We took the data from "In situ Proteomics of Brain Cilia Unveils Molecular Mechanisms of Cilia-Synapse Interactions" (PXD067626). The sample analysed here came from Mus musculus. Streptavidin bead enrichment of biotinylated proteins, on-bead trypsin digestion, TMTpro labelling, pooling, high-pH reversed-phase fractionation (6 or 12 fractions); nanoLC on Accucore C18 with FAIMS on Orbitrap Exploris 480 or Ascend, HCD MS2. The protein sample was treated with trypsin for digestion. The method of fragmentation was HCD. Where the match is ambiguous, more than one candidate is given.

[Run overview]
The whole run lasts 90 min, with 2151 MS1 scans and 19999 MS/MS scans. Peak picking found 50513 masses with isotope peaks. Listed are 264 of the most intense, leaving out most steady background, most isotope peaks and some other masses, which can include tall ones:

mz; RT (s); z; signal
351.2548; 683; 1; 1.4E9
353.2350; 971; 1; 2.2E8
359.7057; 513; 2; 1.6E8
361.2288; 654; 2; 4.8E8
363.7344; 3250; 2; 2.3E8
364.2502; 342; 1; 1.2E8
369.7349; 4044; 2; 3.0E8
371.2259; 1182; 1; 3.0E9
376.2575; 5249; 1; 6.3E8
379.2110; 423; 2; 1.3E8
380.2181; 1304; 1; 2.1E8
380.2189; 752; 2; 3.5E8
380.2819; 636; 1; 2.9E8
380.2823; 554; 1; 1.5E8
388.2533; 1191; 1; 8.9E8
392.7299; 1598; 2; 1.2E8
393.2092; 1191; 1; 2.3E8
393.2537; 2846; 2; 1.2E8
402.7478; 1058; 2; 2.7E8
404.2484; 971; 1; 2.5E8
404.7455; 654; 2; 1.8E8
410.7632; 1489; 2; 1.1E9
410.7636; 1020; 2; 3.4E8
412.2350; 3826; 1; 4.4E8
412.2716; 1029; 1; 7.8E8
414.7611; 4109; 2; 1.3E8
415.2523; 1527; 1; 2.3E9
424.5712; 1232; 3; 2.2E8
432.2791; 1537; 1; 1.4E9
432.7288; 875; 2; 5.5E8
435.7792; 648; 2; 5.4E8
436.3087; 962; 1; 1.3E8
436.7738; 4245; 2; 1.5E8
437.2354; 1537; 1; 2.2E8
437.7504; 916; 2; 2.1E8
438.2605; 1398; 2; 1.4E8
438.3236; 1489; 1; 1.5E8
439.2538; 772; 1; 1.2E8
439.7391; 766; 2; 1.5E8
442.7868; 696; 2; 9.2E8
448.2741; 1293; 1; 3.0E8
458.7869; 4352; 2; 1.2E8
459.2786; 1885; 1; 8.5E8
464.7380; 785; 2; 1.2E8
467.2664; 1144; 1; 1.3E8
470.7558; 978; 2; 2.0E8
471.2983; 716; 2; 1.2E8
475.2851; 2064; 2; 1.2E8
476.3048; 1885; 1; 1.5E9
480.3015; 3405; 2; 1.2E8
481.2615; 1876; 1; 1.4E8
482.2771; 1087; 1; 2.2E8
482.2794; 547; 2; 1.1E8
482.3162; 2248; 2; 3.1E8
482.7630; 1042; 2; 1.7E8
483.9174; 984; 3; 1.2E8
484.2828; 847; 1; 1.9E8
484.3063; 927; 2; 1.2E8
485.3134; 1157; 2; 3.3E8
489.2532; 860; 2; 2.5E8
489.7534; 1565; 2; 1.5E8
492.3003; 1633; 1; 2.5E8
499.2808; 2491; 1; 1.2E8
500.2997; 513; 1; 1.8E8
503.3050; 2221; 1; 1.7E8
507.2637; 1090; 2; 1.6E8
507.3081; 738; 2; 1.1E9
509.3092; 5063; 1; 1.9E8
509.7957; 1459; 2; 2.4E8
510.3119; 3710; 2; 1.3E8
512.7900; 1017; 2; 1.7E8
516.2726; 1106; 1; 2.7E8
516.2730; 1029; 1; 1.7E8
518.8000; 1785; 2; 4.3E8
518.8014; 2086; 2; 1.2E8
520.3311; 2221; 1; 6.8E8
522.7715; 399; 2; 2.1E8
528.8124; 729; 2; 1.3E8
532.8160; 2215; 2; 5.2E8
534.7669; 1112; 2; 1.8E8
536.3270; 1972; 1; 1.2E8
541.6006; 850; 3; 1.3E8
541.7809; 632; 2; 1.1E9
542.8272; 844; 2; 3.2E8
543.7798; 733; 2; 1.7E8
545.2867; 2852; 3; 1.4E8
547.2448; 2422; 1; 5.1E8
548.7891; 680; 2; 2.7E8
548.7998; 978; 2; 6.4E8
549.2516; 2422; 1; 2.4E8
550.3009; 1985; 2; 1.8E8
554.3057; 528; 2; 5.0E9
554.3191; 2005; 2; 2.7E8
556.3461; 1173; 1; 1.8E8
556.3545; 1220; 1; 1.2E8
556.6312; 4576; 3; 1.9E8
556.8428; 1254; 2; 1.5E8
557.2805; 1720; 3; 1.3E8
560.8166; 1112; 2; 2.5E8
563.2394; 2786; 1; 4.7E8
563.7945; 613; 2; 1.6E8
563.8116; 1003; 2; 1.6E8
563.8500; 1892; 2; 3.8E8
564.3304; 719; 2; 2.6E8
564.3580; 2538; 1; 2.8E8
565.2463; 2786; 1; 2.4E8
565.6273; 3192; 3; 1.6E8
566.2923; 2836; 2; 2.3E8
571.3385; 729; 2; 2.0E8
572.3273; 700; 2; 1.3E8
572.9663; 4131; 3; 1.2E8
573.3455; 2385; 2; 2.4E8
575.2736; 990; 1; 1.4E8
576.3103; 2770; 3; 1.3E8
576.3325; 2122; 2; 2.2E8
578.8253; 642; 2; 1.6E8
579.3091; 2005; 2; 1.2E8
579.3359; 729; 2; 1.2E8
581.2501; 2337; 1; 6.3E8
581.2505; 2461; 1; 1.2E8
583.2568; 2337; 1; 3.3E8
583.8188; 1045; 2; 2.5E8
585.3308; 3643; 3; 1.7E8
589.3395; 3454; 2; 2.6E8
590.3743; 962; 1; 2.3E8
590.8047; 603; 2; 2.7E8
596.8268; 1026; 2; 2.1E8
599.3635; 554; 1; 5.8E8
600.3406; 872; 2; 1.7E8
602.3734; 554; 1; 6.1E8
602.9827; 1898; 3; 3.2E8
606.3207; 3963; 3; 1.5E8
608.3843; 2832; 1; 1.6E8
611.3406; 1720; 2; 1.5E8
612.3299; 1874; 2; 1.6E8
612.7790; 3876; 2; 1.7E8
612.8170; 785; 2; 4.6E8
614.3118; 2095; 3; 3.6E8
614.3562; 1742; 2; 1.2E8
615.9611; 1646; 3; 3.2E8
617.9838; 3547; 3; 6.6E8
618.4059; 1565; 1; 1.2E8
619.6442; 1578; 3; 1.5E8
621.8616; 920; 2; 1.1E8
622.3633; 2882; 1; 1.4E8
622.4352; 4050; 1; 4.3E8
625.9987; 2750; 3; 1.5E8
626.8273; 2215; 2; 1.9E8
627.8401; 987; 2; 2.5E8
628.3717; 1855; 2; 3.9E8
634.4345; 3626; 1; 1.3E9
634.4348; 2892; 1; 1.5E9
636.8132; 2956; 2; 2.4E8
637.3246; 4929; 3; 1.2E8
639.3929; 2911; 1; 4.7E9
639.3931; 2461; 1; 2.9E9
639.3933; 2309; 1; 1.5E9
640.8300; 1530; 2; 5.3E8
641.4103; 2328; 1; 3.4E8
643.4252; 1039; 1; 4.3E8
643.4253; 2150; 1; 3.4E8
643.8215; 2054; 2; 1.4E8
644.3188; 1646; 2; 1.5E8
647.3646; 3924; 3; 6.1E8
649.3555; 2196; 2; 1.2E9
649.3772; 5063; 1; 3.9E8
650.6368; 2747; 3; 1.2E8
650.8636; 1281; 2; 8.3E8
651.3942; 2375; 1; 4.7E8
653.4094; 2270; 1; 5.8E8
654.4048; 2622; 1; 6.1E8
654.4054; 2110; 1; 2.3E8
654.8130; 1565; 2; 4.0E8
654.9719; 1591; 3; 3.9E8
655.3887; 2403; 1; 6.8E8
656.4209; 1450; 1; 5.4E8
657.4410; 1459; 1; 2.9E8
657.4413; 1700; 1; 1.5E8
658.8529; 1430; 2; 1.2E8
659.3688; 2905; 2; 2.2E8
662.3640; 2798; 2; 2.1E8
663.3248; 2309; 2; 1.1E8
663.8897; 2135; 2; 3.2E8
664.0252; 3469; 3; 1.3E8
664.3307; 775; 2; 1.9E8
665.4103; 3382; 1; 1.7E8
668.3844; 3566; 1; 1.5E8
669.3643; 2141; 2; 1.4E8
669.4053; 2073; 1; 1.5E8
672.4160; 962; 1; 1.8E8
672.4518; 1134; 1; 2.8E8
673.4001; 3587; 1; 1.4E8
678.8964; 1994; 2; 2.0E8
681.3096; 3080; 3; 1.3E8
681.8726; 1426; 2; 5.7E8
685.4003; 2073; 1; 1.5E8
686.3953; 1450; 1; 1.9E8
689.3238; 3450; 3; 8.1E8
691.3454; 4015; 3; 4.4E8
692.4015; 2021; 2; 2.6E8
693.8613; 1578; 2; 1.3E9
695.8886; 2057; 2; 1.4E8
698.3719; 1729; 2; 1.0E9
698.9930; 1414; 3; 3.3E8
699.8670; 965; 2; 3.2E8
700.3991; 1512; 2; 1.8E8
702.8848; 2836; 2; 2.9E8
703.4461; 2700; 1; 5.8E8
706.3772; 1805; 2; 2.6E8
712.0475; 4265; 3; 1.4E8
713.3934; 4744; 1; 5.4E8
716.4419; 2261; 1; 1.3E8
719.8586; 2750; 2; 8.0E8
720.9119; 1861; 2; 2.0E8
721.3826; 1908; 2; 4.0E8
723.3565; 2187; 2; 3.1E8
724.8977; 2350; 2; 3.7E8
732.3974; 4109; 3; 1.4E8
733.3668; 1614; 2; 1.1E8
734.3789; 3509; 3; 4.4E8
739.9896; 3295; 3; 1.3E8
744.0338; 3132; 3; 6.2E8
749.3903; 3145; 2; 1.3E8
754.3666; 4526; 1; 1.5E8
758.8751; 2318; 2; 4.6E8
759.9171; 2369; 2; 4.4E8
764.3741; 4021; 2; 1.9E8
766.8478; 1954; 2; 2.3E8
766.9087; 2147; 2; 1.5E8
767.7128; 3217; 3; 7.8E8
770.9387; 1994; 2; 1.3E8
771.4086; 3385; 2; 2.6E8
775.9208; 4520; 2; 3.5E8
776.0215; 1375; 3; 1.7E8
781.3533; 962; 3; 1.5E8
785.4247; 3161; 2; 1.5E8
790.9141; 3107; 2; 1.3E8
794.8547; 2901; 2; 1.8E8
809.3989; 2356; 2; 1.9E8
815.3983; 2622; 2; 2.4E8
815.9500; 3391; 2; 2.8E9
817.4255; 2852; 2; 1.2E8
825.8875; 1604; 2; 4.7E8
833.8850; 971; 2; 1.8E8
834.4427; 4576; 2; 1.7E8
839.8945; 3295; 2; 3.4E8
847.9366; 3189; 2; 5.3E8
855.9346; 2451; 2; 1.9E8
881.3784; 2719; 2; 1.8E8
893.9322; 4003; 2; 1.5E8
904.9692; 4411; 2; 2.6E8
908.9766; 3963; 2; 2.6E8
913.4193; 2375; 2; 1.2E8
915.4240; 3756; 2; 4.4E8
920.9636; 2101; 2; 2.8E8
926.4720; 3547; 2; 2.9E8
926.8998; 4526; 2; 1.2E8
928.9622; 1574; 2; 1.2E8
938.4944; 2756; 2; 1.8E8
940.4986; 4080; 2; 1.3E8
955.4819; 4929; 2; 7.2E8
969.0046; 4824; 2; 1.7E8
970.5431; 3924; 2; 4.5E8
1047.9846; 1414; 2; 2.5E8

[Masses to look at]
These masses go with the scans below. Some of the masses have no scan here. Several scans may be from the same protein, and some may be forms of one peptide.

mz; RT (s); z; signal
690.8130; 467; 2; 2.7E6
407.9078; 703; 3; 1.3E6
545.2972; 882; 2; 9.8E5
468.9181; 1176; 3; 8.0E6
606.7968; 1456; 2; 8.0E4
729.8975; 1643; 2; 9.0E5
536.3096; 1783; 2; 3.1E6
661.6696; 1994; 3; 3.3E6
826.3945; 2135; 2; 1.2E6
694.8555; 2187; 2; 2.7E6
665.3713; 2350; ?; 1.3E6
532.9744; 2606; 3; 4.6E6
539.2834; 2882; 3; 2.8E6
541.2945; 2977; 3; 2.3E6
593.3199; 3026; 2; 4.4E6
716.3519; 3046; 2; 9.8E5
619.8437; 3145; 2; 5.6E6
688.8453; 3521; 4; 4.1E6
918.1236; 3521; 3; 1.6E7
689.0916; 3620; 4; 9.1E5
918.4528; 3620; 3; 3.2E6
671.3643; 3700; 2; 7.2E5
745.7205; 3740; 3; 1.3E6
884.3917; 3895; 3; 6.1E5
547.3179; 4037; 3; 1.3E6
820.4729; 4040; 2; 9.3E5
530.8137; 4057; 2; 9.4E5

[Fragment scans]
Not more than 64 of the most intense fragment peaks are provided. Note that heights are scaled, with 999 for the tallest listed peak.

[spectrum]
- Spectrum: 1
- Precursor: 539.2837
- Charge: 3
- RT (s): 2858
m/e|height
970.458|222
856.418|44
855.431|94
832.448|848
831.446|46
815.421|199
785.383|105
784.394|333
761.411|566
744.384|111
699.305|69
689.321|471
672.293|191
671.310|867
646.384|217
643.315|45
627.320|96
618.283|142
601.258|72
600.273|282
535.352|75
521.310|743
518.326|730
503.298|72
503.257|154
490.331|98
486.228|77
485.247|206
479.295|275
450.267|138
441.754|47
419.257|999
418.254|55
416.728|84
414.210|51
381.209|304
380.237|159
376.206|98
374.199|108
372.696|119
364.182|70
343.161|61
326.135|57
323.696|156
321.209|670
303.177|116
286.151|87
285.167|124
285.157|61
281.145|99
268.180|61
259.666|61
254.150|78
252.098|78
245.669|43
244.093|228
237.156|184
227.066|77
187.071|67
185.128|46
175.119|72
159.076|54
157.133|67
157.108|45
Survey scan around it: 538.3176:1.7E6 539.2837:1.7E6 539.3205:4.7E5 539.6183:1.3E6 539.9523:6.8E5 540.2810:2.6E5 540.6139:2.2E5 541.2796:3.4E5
First choice: not identified

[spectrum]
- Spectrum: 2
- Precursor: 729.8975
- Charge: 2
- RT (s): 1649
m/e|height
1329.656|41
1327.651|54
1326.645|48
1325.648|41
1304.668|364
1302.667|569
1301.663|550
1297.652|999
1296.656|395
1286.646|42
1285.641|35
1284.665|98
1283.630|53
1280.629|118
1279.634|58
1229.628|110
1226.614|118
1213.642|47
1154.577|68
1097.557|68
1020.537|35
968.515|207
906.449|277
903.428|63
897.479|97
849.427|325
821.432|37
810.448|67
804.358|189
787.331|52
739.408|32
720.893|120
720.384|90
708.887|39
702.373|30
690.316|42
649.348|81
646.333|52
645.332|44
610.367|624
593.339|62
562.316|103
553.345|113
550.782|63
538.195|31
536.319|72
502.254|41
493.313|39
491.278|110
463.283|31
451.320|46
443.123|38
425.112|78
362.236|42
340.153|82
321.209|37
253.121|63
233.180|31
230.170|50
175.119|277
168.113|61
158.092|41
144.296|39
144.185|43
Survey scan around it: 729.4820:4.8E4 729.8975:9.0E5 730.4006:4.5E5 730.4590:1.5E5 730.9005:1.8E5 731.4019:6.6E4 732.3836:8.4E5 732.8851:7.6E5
First choice: (tmtpro)-GEASAEGPPLAR, probability 99%
Peak assignments: 158.092 y1-17 | 175.119 y1 | 362.236 b1 | 463.283 a2 | 491.278 b2 | 536.319 y5-17 | 553.345 y5 | 562.316 b3 | 593.339 y6-17 | 610.367 y6 | 649.348 b4 | 702.373 b5-18 | 720.384 b5 | 720.893 precursor-18^2 | 739.408 y7 | 810.448 y8 | 821.432 a6 | 849.427 b6 | 897.479 y9 | 906.449 b7 | 968.515 y10 | 1097.557 y11 | 1213.642 b10 | 1284.665 b11

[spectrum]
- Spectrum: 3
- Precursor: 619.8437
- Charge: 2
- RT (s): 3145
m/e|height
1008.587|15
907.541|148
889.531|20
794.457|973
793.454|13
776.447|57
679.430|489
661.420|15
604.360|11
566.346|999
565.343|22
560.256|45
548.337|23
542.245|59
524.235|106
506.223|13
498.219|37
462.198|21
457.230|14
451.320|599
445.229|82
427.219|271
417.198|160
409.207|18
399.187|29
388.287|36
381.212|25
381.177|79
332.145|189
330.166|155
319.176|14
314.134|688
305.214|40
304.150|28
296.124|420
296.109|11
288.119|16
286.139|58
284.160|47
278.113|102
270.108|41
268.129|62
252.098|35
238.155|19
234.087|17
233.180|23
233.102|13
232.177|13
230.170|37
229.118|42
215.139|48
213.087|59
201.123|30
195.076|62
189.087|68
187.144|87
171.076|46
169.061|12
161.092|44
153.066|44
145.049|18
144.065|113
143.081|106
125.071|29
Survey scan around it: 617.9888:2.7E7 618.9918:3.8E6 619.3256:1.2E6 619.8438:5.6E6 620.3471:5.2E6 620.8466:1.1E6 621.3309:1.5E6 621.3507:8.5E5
First choice: (ac)-TSTLDLDK(tmtpro), probability 99%
Peak assignments: 144.065 b1 | 161.092 internal ST-28 | 171.076 internal ST-18 | 187.144 internal TL-28 | 189.087 internal ST | 201.123 internal LD-28 | 213.087 b2-18 | 215.139 internal TL | 229.118 internal LD | 304.150 a3 | 305.214 tag ion | 314.134 b3-18 | 330.166 internal TLD | 332.145 b3 | 417.198 internal STLD | 427.219 b4-18 | 445.229 b4 | 451.320 y1 | 457.230 internal LDLD | 542.245 b5-18 | 548.337 y2-18 | 560.256 b5 | 566.346 y2 | 661.420 y3-18 | 679.430 y3 | 776.447 y4-18 | 794.457 y4 | 889.531 y5-18 | 907.541 y5 | 1008.587 y6

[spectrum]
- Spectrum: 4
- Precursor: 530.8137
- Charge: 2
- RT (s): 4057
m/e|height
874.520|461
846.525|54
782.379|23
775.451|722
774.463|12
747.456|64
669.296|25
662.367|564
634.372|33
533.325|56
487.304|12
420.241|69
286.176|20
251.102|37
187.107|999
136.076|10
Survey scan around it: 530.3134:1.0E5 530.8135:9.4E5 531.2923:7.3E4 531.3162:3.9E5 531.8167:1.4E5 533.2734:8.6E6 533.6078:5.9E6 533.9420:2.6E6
First choice: (tmtpro)-DELLVPA, probability 95%
Peak assignments: 187.107 y2 | 286.176 y3 | 420.241 b1 | 634.372 a3 | 662.367 b3 | 747.456 a4 | 775.451 b4 | 846.525 a5 | 874.520 b5

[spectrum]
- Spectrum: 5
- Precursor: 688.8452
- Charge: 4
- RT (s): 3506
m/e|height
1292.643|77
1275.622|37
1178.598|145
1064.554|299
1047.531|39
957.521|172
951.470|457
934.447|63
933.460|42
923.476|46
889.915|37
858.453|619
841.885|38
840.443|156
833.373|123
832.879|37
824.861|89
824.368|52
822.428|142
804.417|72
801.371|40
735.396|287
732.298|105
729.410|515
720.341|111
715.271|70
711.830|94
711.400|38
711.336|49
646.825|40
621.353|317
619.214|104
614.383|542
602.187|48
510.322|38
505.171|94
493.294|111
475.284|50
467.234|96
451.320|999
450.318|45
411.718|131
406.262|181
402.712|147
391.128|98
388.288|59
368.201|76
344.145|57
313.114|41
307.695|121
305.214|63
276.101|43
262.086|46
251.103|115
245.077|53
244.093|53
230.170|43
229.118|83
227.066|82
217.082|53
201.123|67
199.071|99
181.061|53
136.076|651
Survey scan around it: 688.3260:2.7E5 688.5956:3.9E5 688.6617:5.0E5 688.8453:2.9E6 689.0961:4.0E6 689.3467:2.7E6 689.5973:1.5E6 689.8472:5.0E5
First choice: (tmtpro)-TSQNSELNNM(ox)QDLVEDYK(tmtpro), probability 99%
Peak assignments: 136.076 imm(Y) | 199.071 internal SE-18 | 201.123 internal DL-28 | 217.082 internal SE | 227.066 internal ED-18 | 229.118 internal DL | 244.093 internal QD | 245.077 internal ED | 262.086 internal NM(ox) | 276.101 internal M(ox)Q | 305.214 tag ion | 307.695 y2^2 | 344.145 internal VED | 391.128 internal M(ox)QD | 406.262 b1 | 451.320 y1 | 475.284 b2-18 | 493.294 b2 | 505.171 internal NM(ox)QD | 614.383 y2 | 621.353 b3 | 711.400 y3-18 | 729.410 y3 | 735.396 b4 | 804.417 b5-18 | 822.428 b5 | 840.443 y4-18 | 858.453 y4 | 923.476 a6 | 933.460 b6-18 | 934.447 b6-17 | 951.470 b6 | 957.521 y5 | 1047.531 b7-17 | 1064.554 b7 | 1178.598 b8 | 1275.622 b9-17 | 1292.643 b9

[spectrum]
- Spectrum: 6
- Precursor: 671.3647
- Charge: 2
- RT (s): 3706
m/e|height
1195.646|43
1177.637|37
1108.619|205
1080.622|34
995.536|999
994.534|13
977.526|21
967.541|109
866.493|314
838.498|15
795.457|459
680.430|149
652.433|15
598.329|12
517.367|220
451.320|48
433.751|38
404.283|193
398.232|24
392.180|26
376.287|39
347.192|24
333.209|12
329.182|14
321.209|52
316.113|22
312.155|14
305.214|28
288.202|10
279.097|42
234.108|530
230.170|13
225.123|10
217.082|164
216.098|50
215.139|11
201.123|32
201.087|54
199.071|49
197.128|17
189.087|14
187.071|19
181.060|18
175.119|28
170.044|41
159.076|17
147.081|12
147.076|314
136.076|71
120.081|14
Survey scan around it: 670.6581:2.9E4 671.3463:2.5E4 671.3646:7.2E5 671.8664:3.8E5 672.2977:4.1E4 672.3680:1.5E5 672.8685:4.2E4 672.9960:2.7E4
First choice: (tmtpro)-VLYDAEISQ, probability 75% / (tmtpro)-VLYDAELSQ, probability 25%
Peak assignments under the best match: 136.076 imm(Y) | 147.076 y1 | 159.076 internal DA-28 | 187.071 internal DA | 201.087 internal AE | 201.123 internal IS | 216.098 y2-18 | 217.082 y2-17 | 234.108 y2 | 279.097 internal YD | 305.214 tag ion | 316.113 internal DAE | 329.182 y3-18 | 347.192 y3 | 376.287 a1 | 392.180 internal LYD | 404.283 b1 | 517.367 b2 | 652.433 a3 | 680.430 b3 | 795.457 b4 | 838.498 a5 | 866.493 b5 | 967.541 a6 | 977.526 b6-18 | 995.536 b6 | 1080.622 a7 | 1108.619 b7 | 1177.637 b8-18 | 1195.646 b8

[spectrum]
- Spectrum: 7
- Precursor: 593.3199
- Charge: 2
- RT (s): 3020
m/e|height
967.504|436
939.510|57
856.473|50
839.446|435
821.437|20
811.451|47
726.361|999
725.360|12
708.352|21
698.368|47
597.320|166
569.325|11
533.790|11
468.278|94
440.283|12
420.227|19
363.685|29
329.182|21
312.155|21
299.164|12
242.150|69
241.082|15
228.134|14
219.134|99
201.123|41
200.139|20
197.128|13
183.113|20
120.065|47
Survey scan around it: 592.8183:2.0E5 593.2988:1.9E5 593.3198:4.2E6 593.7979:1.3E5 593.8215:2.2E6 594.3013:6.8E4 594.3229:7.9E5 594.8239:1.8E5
First choice: (tmtpro)-YEELQVT, probability 99%
Peak assignments: 120.065 y1 | 200.139 internal QV-28 | 201.123 y2-18 | 219.134 y2 | 228.134 internal QV | 242.150 internal LQ | 329.182 y3-18 | 440.283 a1 | 468.278 b1 | 569.325 a2 | 597.320 b2 | 698.368 a3 | 708.352 b3-18 | 726.361 b3 | 811.451 a4 | 821.437 b4-18 | 839.446 b4 | 939.510 a5 | 967.504 b5

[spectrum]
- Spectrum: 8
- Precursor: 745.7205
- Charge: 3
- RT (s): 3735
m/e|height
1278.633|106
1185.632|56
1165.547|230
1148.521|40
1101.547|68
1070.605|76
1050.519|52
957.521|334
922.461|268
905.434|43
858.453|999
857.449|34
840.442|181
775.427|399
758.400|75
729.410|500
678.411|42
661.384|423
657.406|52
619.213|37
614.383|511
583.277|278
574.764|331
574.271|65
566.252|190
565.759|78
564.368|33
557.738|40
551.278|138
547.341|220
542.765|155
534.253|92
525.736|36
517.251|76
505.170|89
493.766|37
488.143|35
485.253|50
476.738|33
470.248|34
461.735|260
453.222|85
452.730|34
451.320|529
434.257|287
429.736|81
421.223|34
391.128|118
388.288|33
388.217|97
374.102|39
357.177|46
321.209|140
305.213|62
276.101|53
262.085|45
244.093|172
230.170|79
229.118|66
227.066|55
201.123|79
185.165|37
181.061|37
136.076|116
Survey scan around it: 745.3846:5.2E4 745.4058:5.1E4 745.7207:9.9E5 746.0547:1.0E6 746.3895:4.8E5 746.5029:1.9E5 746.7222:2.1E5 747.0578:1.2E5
Against scan 5, the neutral mass is about 517.21 Da lighter. Shared peaks include that scan's y1, y2, y3, y4 and y5. Shifted by that mass: that scan's b6 to 434.257 (b1 here), b7 to 547.341 (b2 here), b8 to 661.384 (b3 here), b9 to 775.427 (b4 here).
First choice: (tmtpro)-ELNNM(ox)QDLVEDYK(tmtpro), probability 99%
Peak assignments: 136.076 imm(Y) | 201.123 internal DL-28 | 229.118 internal DL | 244.093 internal QD | 262.085 internal NM(ox) | 276.101 internal M(ox)Q | 305.213 tag ion | 357.177 internal QDL | 391.128 internal M(ox)QD | 434.257 b1 | 451.320 y1 | 505.170 internal NM(ox)QD | 547.341 b2 | 614.383 y2 | 661.384 b3 | 729.410 y3 | 758.400 b4-17 | 775.427 b4 | 840.442 y4-18 | 858.453 y4 | 905.434 b5-17 | 922.461 b5 | 957.521 y5 | 1050.519 b6 | 1070.605 y6 | 1101.547 b7-64 | 1148.521 b7-17 | 1165.547 b7 | 1185.632 y7 | 1278.633 b8

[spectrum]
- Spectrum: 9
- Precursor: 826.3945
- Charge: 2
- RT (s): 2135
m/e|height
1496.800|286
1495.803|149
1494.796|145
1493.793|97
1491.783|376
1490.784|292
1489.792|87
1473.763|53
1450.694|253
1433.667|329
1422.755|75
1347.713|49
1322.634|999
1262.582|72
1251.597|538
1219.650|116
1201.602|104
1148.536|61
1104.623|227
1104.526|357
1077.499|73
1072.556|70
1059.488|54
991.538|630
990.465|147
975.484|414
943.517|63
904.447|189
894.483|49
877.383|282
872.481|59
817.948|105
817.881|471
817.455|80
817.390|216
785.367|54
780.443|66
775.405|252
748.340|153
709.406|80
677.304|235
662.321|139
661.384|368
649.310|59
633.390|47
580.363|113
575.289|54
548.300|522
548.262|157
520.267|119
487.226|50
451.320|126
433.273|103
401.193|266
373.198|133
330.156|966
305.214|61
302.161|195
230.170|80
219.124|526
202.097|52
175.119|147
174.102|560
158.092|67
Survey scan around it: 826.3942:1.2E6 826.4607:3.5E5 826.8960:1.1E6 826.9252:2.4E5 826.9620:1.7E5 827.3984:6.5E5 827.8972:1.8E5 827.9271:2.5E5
First choice: no confident match

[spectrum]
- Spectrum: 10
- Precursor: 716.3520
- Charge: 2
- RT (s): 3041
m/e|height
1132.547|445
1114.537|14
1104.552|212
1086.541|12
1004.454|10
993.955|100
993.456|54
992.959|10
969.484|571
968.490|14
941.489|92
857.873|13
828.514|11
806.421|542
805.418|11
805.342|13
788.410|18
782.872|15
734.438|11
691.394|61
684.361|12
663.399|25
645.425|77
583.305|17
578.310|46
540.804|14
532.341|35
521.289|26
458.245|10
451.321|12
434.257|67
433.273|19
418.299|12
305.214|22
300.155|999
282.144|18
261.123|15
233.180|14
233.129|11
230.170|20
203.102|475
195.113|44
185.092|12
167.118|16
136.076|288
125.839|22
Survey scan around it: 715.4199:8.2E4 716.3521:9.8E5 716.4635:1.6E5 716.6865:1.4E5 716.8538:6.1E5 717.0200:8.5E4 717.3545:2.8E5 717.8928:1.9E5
First choice: (tmtpro)-ESGLDYYPPS, probability 99%
Peak assignments: 136.076 imm(Y) | 167.118 internal PP-28 | 185.092 y2-18 | 195.113 internal PP | 203.102 y2 | 233.129 internal YP-28 | 261.123 internal YP | 282.144 y3-18 | 300.155 y3 | 305.214 tag ion | 434.257 b1 | 521.289 b2 | 578.310 b3 | 663.399 a4 | 691.394 b4 | 788.410 b5-18 | 806.421 b5 | 941.489 a6 | 969.484 b6 | 1104.552 a7 | 1114.537 b7-18 | 1132.547 b7

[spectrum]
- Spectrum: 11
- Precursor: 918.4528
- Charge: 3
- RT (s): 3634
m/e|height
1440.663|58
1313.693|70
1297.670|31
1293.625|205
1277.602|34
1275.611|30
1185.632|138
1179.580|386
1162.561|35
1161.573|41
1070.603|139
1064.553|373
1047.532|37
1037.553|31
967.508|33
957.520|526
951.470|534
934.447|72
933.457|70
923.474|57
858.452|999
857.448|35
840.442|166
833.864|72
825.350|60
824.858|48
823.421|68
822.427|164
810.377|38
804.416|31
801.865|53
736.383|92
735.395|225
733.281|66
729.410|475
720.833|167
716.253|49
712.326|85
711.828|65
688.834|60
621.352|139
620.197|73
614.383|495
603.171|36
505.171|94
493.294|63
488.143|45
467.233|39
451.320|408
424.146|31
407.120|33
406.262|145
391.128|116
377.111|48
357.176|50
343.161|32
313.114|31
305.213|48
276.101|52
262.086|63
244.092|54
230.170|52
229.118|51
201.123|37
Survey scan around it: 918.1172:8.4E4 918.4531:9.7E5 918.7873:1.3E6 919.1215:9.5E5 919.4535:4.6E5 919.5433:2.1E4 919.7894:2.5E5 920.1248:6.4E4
Compared with scan 5, this peptide measures about 0.98 Da heavier. Shared peaks include scan 5's b5, b6, b7, y1, y2, y3, y4 and y5. Moved by the same mass: scan 5's b8 to 1179.580, b9 to 1293.625.
First choice: (tmtpro)-TSQNSELN(deam)NM(ox)QDLVEDYK(tmtpro), probability 98%
Peak assignments: 201.123 internal LN(deam)-28 | 229.118 internal LN(deam) | 244.092 internal QD | 262.086 internal NM(ox) | 276.101 internal M(ox)Q | 305.213 tag ion | 343.161 internal LN(deam)N | 357.176 internal QDL | 377.111 internal N(deam)NM(ox) | 391.128 internal M(ox)QD | 406.262 b1 | 451.320 y1 | 493.294 b2 | 505.171 internal N(deam)NM(ox)Q | 614.383 y2 | 621.352 b3 | 729.410 y3 | 735.395 b4 | 804.416 b5-18 | 822.427 b5 | 840.442 y4-18 | 858.452 y4 | 923.474 a6 | 933.457 b6-18 | 934.447 b6-17 | 951.470 b6 | 957.520 y5 | 1047.532 b7-17 | 1064.553 b7 | 1070.603 y6 | 1161.573 b8-18 | 1162.561 b8-17 | 1179.580 b8 | 1185.632 y7 | 1275.611 b9-18 | 1293.625 b9 | 1313.693 y8 | 1440.663 b10

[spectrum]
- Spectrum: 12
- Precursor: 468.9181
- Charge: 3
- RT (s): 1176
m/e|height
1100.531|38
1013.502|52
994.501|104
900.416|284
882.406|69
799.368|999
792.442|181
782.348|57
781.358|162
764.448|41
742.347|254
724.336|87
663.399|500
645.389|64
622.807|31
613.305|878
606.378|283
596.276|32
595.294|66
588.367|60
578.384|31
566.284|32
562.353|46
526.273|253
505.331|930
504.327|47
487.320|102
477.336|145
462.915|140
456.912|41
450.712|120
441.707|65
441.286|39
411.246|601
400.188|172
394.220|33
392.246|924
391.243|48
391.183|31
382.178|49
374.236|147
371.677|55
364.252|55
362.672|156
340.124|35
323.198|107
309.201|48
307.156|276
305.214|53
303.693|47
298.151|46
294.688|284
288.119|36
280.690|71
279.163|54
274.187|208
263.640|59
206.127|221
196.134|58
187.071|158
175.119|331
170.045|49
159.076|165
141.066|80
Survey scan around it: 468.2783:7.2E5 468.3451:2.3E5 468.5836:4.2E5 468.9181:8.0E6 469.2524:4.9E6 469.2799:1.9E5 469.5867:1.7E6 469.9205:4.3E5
First choice: (tmtpro)-SLTGESDHVR, probability 99%
Peak assignments: 141.066 internal TG-18 | 159.076 internal TG | 175.119 y1 | 187.071 internal GE | 206.127 y3^2 | 263.640 y4^2 | 274.187 y2 | 288.119 internal TGE | 298.151 y5-18^2 | 305.214 tag ion | 307.156 y5^2 | 340.124 internal SDH | 362.672 y6-18^2 | 364.252 a1 | 371.677 y6^2 | 391.183 y7-18^2 | 392.246 b1 | 394.220 y3-17 | 400.188 y7^2 | 411.246 y3 | 441.707 y8-18^2 | 450.712 y8^2 | 462.915 precursor-18^3 | 477.336 a2 | 487.320 b2-18 | 505.331 b2 | 526.273 y4 | 566.284 b8^2 | 578.384 a3 | 588.367 b3-18 | 595.294 y5-18 | 596.276 y5-17 | 606.378 b3 | 613.305 y5 | 645.389 b4-18 | 663.399 b4 | 724.336 y6-18 | 742.347 y6 | 764.448 a5 | 781.358 y7-18 | 782.348 y7-17 | 792.442 b5 | 799.368 y7 | 882.406 y8-18 | 900.416 y8 | 994.501 b7 | 1013.502 y9

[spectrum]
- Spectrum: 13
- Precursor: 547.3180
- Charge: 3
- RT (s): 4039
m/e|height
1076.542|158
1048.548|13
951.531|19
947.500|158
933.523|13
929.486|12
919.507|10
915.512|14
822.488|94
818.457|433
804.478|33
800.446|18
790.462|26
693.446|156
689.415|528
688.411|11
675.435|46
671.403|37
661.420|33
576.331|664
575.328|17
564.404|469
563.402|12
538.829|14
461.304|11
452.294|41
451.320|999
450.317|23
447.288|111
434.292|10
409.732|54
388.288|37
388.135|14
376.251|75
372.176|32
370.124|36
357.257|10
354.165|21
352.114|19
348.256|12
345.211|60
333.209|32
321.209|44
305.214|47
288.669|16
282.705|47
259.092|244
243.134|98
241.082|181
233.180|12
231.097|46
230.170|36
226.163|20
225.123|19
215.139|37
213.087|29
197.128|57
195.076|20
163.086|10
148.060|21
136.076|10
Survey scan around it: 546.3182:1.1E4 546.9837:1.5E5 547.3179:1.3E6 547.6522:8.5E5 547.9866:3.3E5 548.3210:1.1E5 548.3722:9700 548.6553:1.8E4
First choice: (tmtpro)-AAELEEELK(tmtpro), probability 99%
Peak assignments: 215.139 internal EL-28 | 225.123 internal EL-18 | 226.163 y1^2 | 231.097 internal EE-28 | 241.082 internal EE-18 | 243.134 internal EL | 259.092 internal EE | 282.705 y2^2 | 305.214 tag ion | 348.256 a1 | 354.165 internal ELE-18 | 370.124 internal EEE-18 | 372.176 internal ELE | 376.251 b1 | 388.135 internal EEE | 434.292 y1-17 | 447.288 b2 | 451.320 y1 | 564.404 y2 | 576.331 b3 | 661.420 a4 | 671.403 b4-18 | 675.435 y3-18 | 689.415 b4 | 693.446 y3 | 790.462 a5 | 800.446 b5-18 | 804.478 y4-18 | 818.457 b5 | 822.488 y4 | 919.507 a6 | 929.486 b6-18 | 933.523 y5-18 | 947.500 b6 | 951.531 y5 | 1048.548 a7 | 1076.542 b7

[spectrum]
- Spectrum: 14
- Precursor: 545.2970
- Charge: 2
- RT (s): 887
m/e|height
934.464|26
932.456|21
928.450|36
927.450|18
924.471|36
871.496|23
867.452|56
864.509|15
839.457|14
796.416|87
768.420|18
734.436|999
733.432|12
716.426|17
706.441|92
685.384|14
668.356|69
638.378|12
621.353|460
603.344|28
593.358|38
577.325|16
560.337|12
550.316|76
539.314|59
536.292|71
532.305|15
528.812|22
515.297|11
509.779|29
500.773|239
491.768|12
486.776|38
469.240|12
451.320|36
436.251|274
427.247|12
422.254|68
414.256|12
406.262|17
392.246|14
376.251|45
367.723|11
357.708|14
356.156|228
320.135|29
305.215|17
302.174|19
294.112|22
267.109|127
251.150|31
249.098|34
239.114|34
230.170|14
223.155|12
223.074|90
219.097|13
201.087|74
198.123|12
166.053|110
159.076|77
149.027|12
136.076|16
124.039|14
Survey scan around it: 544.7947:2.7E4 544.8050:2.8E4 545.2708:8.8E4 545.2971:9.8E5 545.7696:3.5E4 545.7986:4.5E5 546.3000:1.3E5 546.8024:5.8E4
First choice: (tmtpro)-SGTALHEA, probability 99%
Peak assignments: 159.076 internal GT | 201.087 y2-18 | 219.097 y2 | 223.155 internal LH-28 | 239.114 internal HE-28 | 249.098 internal HE-18 | 251.150 internal LH | 267.109 internal HE | 305.215 tag ion | 356.156 y3 | 392.246 b1 | 427.247 b6-18^2 | 436.251 b6^2 | 469.240 y4 | 491.768 b7-18^2 | 500.773 b7^2 | 532.305 b3-18 | 536.292 precursor-18^2 | 550.316 b3 | 593.358 a4 | 603.344 b4-18 | 621.353 b4 | 706.441 a5 | 716.426 b5-18 | 734.436 b5 | 871.496 b6

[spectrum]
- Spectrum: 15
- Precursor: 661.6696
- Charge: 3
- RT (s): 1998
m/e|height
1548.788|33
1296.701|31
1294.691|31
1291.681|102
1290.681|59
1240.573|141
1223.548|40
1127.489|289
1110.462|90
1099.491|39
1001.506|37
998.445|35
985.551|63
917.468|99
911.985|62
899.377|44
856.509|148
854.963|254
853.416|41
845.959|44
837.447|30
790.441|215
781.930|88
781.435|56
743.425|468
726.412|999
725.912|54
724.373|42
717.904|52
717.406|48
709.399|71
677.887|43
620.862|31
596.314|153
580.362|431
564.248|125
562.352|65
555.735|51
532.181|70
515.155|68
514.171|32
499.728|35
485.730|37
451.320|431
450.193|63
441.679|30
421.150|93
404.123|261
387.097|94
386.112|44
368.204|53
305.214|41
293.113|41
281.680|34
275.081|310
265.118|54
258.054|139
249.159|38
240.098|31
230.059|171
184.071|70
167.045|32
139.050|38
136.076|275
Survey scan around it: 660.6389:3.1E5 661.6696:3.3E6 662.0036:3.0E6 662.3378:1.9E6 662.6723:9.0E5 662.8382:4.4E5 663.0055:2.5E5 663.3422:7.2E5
First choice: none found

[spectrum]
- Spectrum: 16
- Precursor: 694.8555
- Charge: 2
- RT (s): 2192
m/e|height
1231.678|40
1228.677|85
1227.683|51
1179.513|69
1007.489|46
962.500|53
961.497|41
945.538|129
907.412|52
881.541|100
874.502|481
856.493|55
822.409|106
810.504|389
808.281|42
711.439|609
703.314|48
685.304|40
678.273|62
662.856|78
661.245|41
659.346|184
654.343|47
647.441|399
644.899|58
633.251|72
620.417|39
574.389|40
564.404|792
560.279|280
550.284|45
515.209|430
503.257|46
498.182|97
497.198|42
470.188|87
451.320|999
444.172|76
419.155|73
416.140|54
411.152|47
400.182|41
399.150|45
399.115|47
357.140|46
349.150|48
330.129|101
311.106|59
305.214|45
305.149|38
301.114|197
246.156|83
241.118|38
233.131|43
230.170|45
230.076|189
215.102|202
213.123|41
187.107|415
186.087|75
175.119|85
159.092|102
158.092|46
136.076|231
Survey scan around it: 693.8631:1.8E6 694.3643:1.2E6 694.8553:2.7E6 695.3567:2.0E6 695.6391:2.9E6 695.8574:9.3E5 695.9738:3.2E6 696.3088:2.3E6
First choice: DVDNAYM(ox)IK(tmtpro), probability 99%
Peak assignments: 136.076 imm(Y) | 158.092 internal NA-28 | 186.087 internal NA | 187.107 a2 | 215.102 b2 | 230.076 internal DN | 301.114 internal DNA | 305.214 tag ion | 311.106 internal YM(ox) | 330.129 b3 | 349.150 internal NAY | 400.182 internal VDNA | 444.172 b4 | 451.320 y1 | 497.198 b5-18 | 498.182 b5-17 | 515.209 b5 | 564.404 y2 | 647.441 y3-64 | 661.245 b6-17 | 662.856 precursor-64^2 | 678.273 b6 | 711.439 y3 | 808.281 b7-17 | 810.504 y4-64 | 856.493 y4-18 | 874.502 y4 | 881.541 y5-64 | 945.538 y5

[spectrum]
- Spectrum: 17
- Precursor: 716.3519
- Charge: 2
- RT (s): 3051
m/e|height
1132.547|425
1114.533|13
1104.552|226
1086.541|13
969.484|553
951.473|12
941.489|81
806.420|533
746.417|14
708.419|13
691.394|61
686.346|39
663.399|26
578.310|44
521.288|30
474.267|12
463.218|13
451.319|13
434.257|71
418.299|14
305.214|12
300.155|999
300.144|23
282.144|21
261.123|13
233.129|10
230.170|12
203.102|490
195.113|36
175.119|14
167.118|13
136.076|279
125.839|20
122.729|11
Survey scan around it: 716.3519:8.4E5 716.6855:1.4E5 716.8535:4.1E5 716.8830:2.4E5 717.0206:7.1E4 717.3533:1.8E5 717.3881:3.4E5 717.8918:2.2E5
Same precursor as scan 10 and at about the same time. Recurring here: scan 10's b2, b3, b4, b5, b6, b7, y2 and y3.
First choice: (tmtpro)-ESGLDYYPPS, probability 99%
Peak assignments: 136.076 imm(Y) | 167.118 internal PP-28 | 195.113 internal PP | 203.102 y2 | 233.129 internal YP-28 | 261.123 internal YP | 282.144 y3-18 | 300.155 y3 | 305.214 tag ion | 434.257 b1 | 463.218 y4 | 521.288 b2 | 578.310 b3 | 663.399 a4 | 691.394 b4 | 806.420 b5 | 941.489 a6 | 951.473 b6-18 | 969.484 b6 | 1104.552 a7 | 1114.533 b7-18 | 1132.547 b7

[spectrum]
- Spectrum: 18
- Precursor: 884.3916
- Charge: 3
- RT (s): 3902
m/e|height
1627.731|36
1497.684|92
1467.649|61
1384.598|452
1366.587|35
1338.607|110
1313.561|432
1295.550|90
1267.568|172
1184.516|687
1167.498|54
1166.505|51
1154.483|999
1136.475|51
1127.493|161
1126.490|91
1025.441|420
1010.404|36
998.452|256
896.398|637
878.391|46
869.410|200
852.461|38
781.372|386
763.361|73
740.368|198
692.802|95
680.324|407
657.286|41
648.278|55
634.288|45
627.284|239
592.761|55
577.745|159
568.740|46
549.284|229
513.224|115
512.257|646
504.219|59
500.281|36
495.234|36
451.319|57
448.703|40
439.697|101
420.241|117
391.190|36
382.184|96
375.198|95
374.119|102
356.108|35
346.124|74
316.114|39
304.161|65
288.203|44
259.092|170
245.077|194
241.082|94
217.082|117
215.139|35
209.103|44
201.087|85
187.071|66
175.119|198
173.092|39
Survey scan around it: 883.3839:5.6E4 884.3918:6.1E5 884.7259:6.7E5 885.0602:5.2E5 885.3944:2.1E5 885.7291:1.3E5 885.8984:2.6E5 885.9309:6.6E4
First choice: (tmtpro)-DEMTDEELAEGEEEIDHAER, probability 99%
Peak assignments: 173.092 internal AE-28 | 175.119 y1 | 187.071 internal EG | 201.087 internal AE | 209.103 internal HA | 217.082 internal TD | 241.082 internal EE-18 | 245.077 internal DE | 259.092 internal EE | 304.161 y2 | 316.114 internal EGE | 346.124 internal TDE | 356.108 internal DEE-18 | 374.119 internal DEE | 375.198 y3 | 420.241 b1 | 495.234 y4-17 | 512.257 y4 | 549.284 b2 | 592.761 y10^2 | 627.284 y5 | 648.278 y11-18^2 | 657.286 y11^2 | 680.324 b3 | 692.802 y12^2 | 740.368 y6 | 763.361 b4-18 | 781.372 b4 | 869.410 y7 | 878.391 y15^2 | 896.398 b5 | 998.452 y8 | 1025.441 b6 | 1126.490 a7 | 1127.493 y9 | 1136.475 b7-18 | 1154.483 b7 | 1166.505 y10-18 | 1167.498 y10-17 | 1184.516 y10 | 1267.568 b8 | 1295.550 y11-18 | 1313.561 y11 | 1338.607 b9 | 1366.587 y12-18 | 1384.598 y12 | 1467.649 b10 | 1497.684 y13

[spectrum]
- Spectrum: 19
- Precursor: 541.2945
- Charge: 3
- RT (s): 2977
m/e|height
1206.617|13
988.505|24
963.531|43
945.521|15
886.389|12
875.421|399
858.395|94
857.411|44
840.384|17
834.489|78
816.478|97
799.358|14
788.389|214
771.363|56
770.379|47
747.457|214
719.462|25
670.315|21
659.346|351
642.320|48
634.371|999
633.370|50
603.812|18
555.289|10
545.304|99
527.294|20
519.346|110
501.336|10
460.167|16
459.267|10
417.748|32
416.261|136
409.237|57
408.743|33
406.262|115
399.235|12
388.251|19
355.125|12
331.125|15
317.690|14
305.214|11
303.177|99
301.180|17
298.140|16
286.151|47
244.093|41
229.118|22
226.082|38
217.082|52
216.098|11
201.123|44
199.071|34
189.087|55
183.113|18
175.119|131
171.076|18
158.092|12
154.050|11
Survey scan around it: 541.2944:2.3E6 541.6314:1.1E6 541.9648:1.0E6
First choice: (tmtpro)-TLDISENEIQR, probability 99%
Peak assignments: 158.092 y1-17 | 175.119 y1 | 183.113 internal IS-18 | 189.087 internal SE-28 | 199.071 internal SE-18 | 201.123 internal IS | 216.098 internal EN-28 | 217.082 internal SE | 226.082 internal EN-18 | 229.118 internal LD | 244.093 internal EN | 286.151 y2-17 | 303.177 y2 | 305.214 tag ion | 331.125 internal SEN | 399.235 y3-17 | 406.262 b1 | 416.261 y3 | 460.167 internal SENE | 501.336 b2-18 | 519.346 b2 | 527.294 y4-18 | 545.304 y4 | 634.371 b3 | 642.320 y5-17 | 659.346 y5 | 719.462 a4 | 747.457 b4 | 770.379 y6-18 | 771.363 y6-17 | 788.389 y6 | 816.478 b5-18 | 834.489 b5 | 857.411 y7-18 | 858.395 y7-17 | 875.421 y7 | 945.521 b6-18 | 963.531 b6 | 988.505 y8 | 1206.617 b8

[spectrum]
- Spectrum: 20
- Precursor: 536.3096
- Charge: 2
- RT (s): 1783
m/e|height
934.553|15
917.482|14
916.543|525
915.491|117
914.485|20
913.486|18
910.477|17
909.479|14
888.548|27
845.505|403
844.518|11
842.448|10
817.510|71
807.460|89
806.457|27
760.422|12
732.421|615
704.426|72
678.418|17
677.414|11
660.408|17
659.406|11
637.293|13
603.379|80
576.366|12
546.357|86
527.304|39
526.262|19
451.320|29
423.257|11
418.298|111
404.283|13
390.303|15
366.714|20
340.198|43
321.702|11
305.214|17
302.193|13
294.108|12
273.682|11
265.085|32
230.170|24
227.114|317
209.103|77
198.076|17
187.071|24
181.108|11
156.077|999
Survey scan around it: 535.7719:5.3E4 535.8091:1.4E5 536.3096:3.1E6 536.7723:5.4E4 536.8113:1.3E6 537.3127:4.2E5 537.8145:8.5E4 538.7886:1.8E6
First choice: (tmtpro)-LQGEIAH, probability 99%
Peak assignments: 156.077 y1 | 187.071 internal GE | 209.103 y2-18 | 227.114 y2 | 305.214 tag ion | 340.198 y3 | 390.303 a1 | 418.298 b1 | 526.262 y5 | 527.304 precursor-18^2 | 546.357 b2 | 603.379 b3 | 637.293 y6-17 | 704.426 a4 | 732.421 b4 | 817.510 a5 | 845.505 b5 | 888.548 a6 | 916.543 b6

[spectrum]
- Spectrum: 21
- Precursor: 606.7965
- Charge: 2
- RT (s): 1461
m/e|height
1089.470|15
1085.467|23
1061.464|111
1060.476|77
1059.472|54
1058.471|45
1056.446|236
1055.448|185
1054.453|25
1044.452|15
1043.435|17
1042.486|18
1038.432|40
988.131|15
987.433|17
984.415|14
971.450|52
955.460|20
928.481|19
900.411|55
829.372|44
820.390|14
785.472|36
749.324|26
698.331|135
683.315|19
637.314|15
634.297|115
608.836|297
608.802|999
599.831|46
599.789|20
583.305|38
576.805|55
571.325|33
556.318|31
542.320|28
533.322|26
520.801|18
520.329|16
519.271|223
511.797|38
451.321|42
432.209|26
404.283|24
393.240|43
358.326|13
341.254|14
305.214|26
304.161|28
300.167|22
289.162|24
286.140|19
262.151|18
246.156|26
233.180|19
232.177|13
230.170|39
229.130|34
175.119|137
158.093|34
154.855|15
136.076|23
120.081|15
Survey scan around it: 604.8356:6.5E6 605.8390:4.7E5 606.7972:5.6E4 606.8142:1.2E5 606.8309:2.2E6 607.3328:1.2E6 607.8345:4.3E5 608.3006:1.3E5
First choice: none found

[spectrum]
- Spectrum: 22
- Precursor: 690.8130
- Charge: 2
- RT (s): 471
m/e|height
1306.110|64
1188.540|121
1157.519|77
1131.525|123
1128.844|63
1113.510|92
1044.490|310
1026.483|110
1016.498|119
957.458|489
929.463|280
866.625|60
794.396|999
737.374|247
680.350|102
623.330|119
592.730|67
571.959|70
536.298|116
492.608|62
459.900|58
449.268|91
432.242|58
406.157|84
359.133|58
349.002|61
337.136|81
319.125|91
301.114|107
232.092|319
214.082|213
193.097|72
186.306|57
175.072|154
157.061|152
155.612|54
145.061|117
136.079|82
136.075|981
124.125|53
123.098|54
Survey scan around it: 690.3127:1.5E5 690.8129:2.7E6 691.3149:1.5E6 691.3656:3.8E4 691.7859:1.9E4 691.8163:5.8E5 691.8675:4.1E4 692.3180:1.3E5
First choice: (tmtpro)-GSSSGGGYSSGSS, probability 99%
Peak assignments: 136.075 imm(Y) | 145.061 internal SG | 175.072 y2-18 | 232.092 y3-18 | 319.125 y4-18 | 337.136 y4 | 406.157 y5-18 | 449.268 b2 | 536.298 b3 | 623.330 b4 | 680.350 b5 | 737.374 b6 | 794.396 b7 | 929.463 a8 | 957.458 b8 | 1016.498 a9 | 1026.483 b9-18 | 1044.490 b9 | 1113.510 b10-18 | 1131.525 b10 | 1188.540 b11

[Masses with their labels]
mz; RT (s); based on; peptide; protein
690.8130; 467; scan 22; (tmtpro)-GSSSGGGYSSGSS; KRT2 of Homo sapiens (or a close relative), a contaminant
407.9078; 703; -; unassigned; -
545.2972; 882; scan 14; (tmtpro)-SGTALHEA; Caskin1
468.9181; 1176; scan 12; (tmtpro)-SLTGESDHVR; Atp2b3
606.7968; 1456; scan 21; unassigned; -
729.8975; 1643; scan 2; (tmtpro)-GEASAEGPPLAR; Caskin1
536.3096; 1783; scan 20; (tmtpro)-LQGEIAH; KRT2 of Homo sapiens (or a close relative), a contaminant
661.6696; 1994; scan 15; unassigned; -
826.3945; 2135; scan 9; unassigned; -
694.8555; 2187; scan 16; DVDNAYM(ox)IK(tmtpro); KRT2 of Homo sapiens (or a close relative), a contaminant
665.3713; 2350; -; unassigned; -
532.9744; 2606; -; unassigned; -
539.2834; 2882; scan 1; unassigned; -
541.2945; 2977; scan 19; (tmtpro)-TLDISENEIQR; Lrsam1
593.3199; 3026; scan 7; (tmtpro)-YEELQVT; KRT2 of Homo sapiens (or a close relative), a contaminant
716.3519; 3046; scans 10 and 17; (tmtpro)-ESGLDYYPPS; Lrsam1
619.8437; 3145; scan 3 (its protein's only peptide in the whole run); (ac)-TSTLDLDK(tmtpro); Rasgrp2 (rests on one peptide)
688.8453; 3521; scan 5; (tmtpro)-TSQNSELNNM(ox)QDLVEDYK(tmtpro); KRT2 of Homo sapiens (or a close relative), a contaminant
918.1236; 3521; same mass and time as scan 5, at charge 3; (tmtpro)-TSQNSELNNM(ox)QDLVEDYK(tmtpro); KRT2 of Homo sapiens (or a close relative), a contaminant
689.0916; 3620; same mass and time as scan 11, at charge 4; (tmtpro)-TSQNSELN(deam)NM(ox)QDLVEDYK(tmtpro); KRT2 of Homo sapiens (or a close relative), a contaminant
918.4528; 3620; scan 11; (tmtpro)-TSQNSELN(deam)NM(ox)QDLVEDYK(tmtpro); KRT2 of Homo sapiens (or a close relative), a contaminant
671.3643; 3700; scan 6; (tmtpro)-VLYDAEISQ (I or L uncertain); KRT2 of Homo sapiens (or a close relative), a contaminant
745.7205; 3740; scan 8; (tmtpro)-ELNNM(ox)QDLVEDYK(tmtpro); KRT2 of Homo sapiens (or a close relative), a contaminant
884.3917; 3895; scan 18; (tmtpro)-DEMTDEELAEGEEEIDHAER; Atp2b3
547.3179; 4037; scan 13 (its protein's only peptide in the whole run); (tmtpro)-AAELEEELK(tmtpro); Ppp1r12c (rests on one peptide)
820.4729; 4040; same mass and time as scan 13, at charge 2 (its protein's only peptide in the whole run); (tmtpro)-AAELEEELK(tmtpro); Ppp1r12c (rests on one peptide)
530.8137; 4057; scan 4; (tmtpro)-DELLVPA; Caskin1

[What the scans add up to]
- Scans 2, 4 and 14: 3 peptides of Caskin-1 (Caskin1, Q6P9K8). These scans cover residues 221-228, 898-904 and 1108-1119 of its 1431 residues.
- Scans 5, 6, 7, 8, 11, 16, 20 and 22: 7 peptides of Keratin, type II cytoskeletal 2 epidermal (KRT2, P35908, Homo sapiens), a common contaminant. These scans cover residues 248-265, 288-296, 315-323, 375-381, 406-412 and 525-537 of its 639 residues. 1 of the peptides could also come from a close relative.
- Scans 10, 17 and 19: 2 peptides of E3 ubiquitin-protein ligase LRSAM1 (Lrsam1, Q80ZI6). These scans cover residues 154-164 and 207-216 of its 727 residues.
- Scans 12 and 18: 2 peptides of Calcium-transporting ATPase (Atp2b3, Q0VF55). These scans cover residues 243-252 and 1076-1095 of its 1220 residues.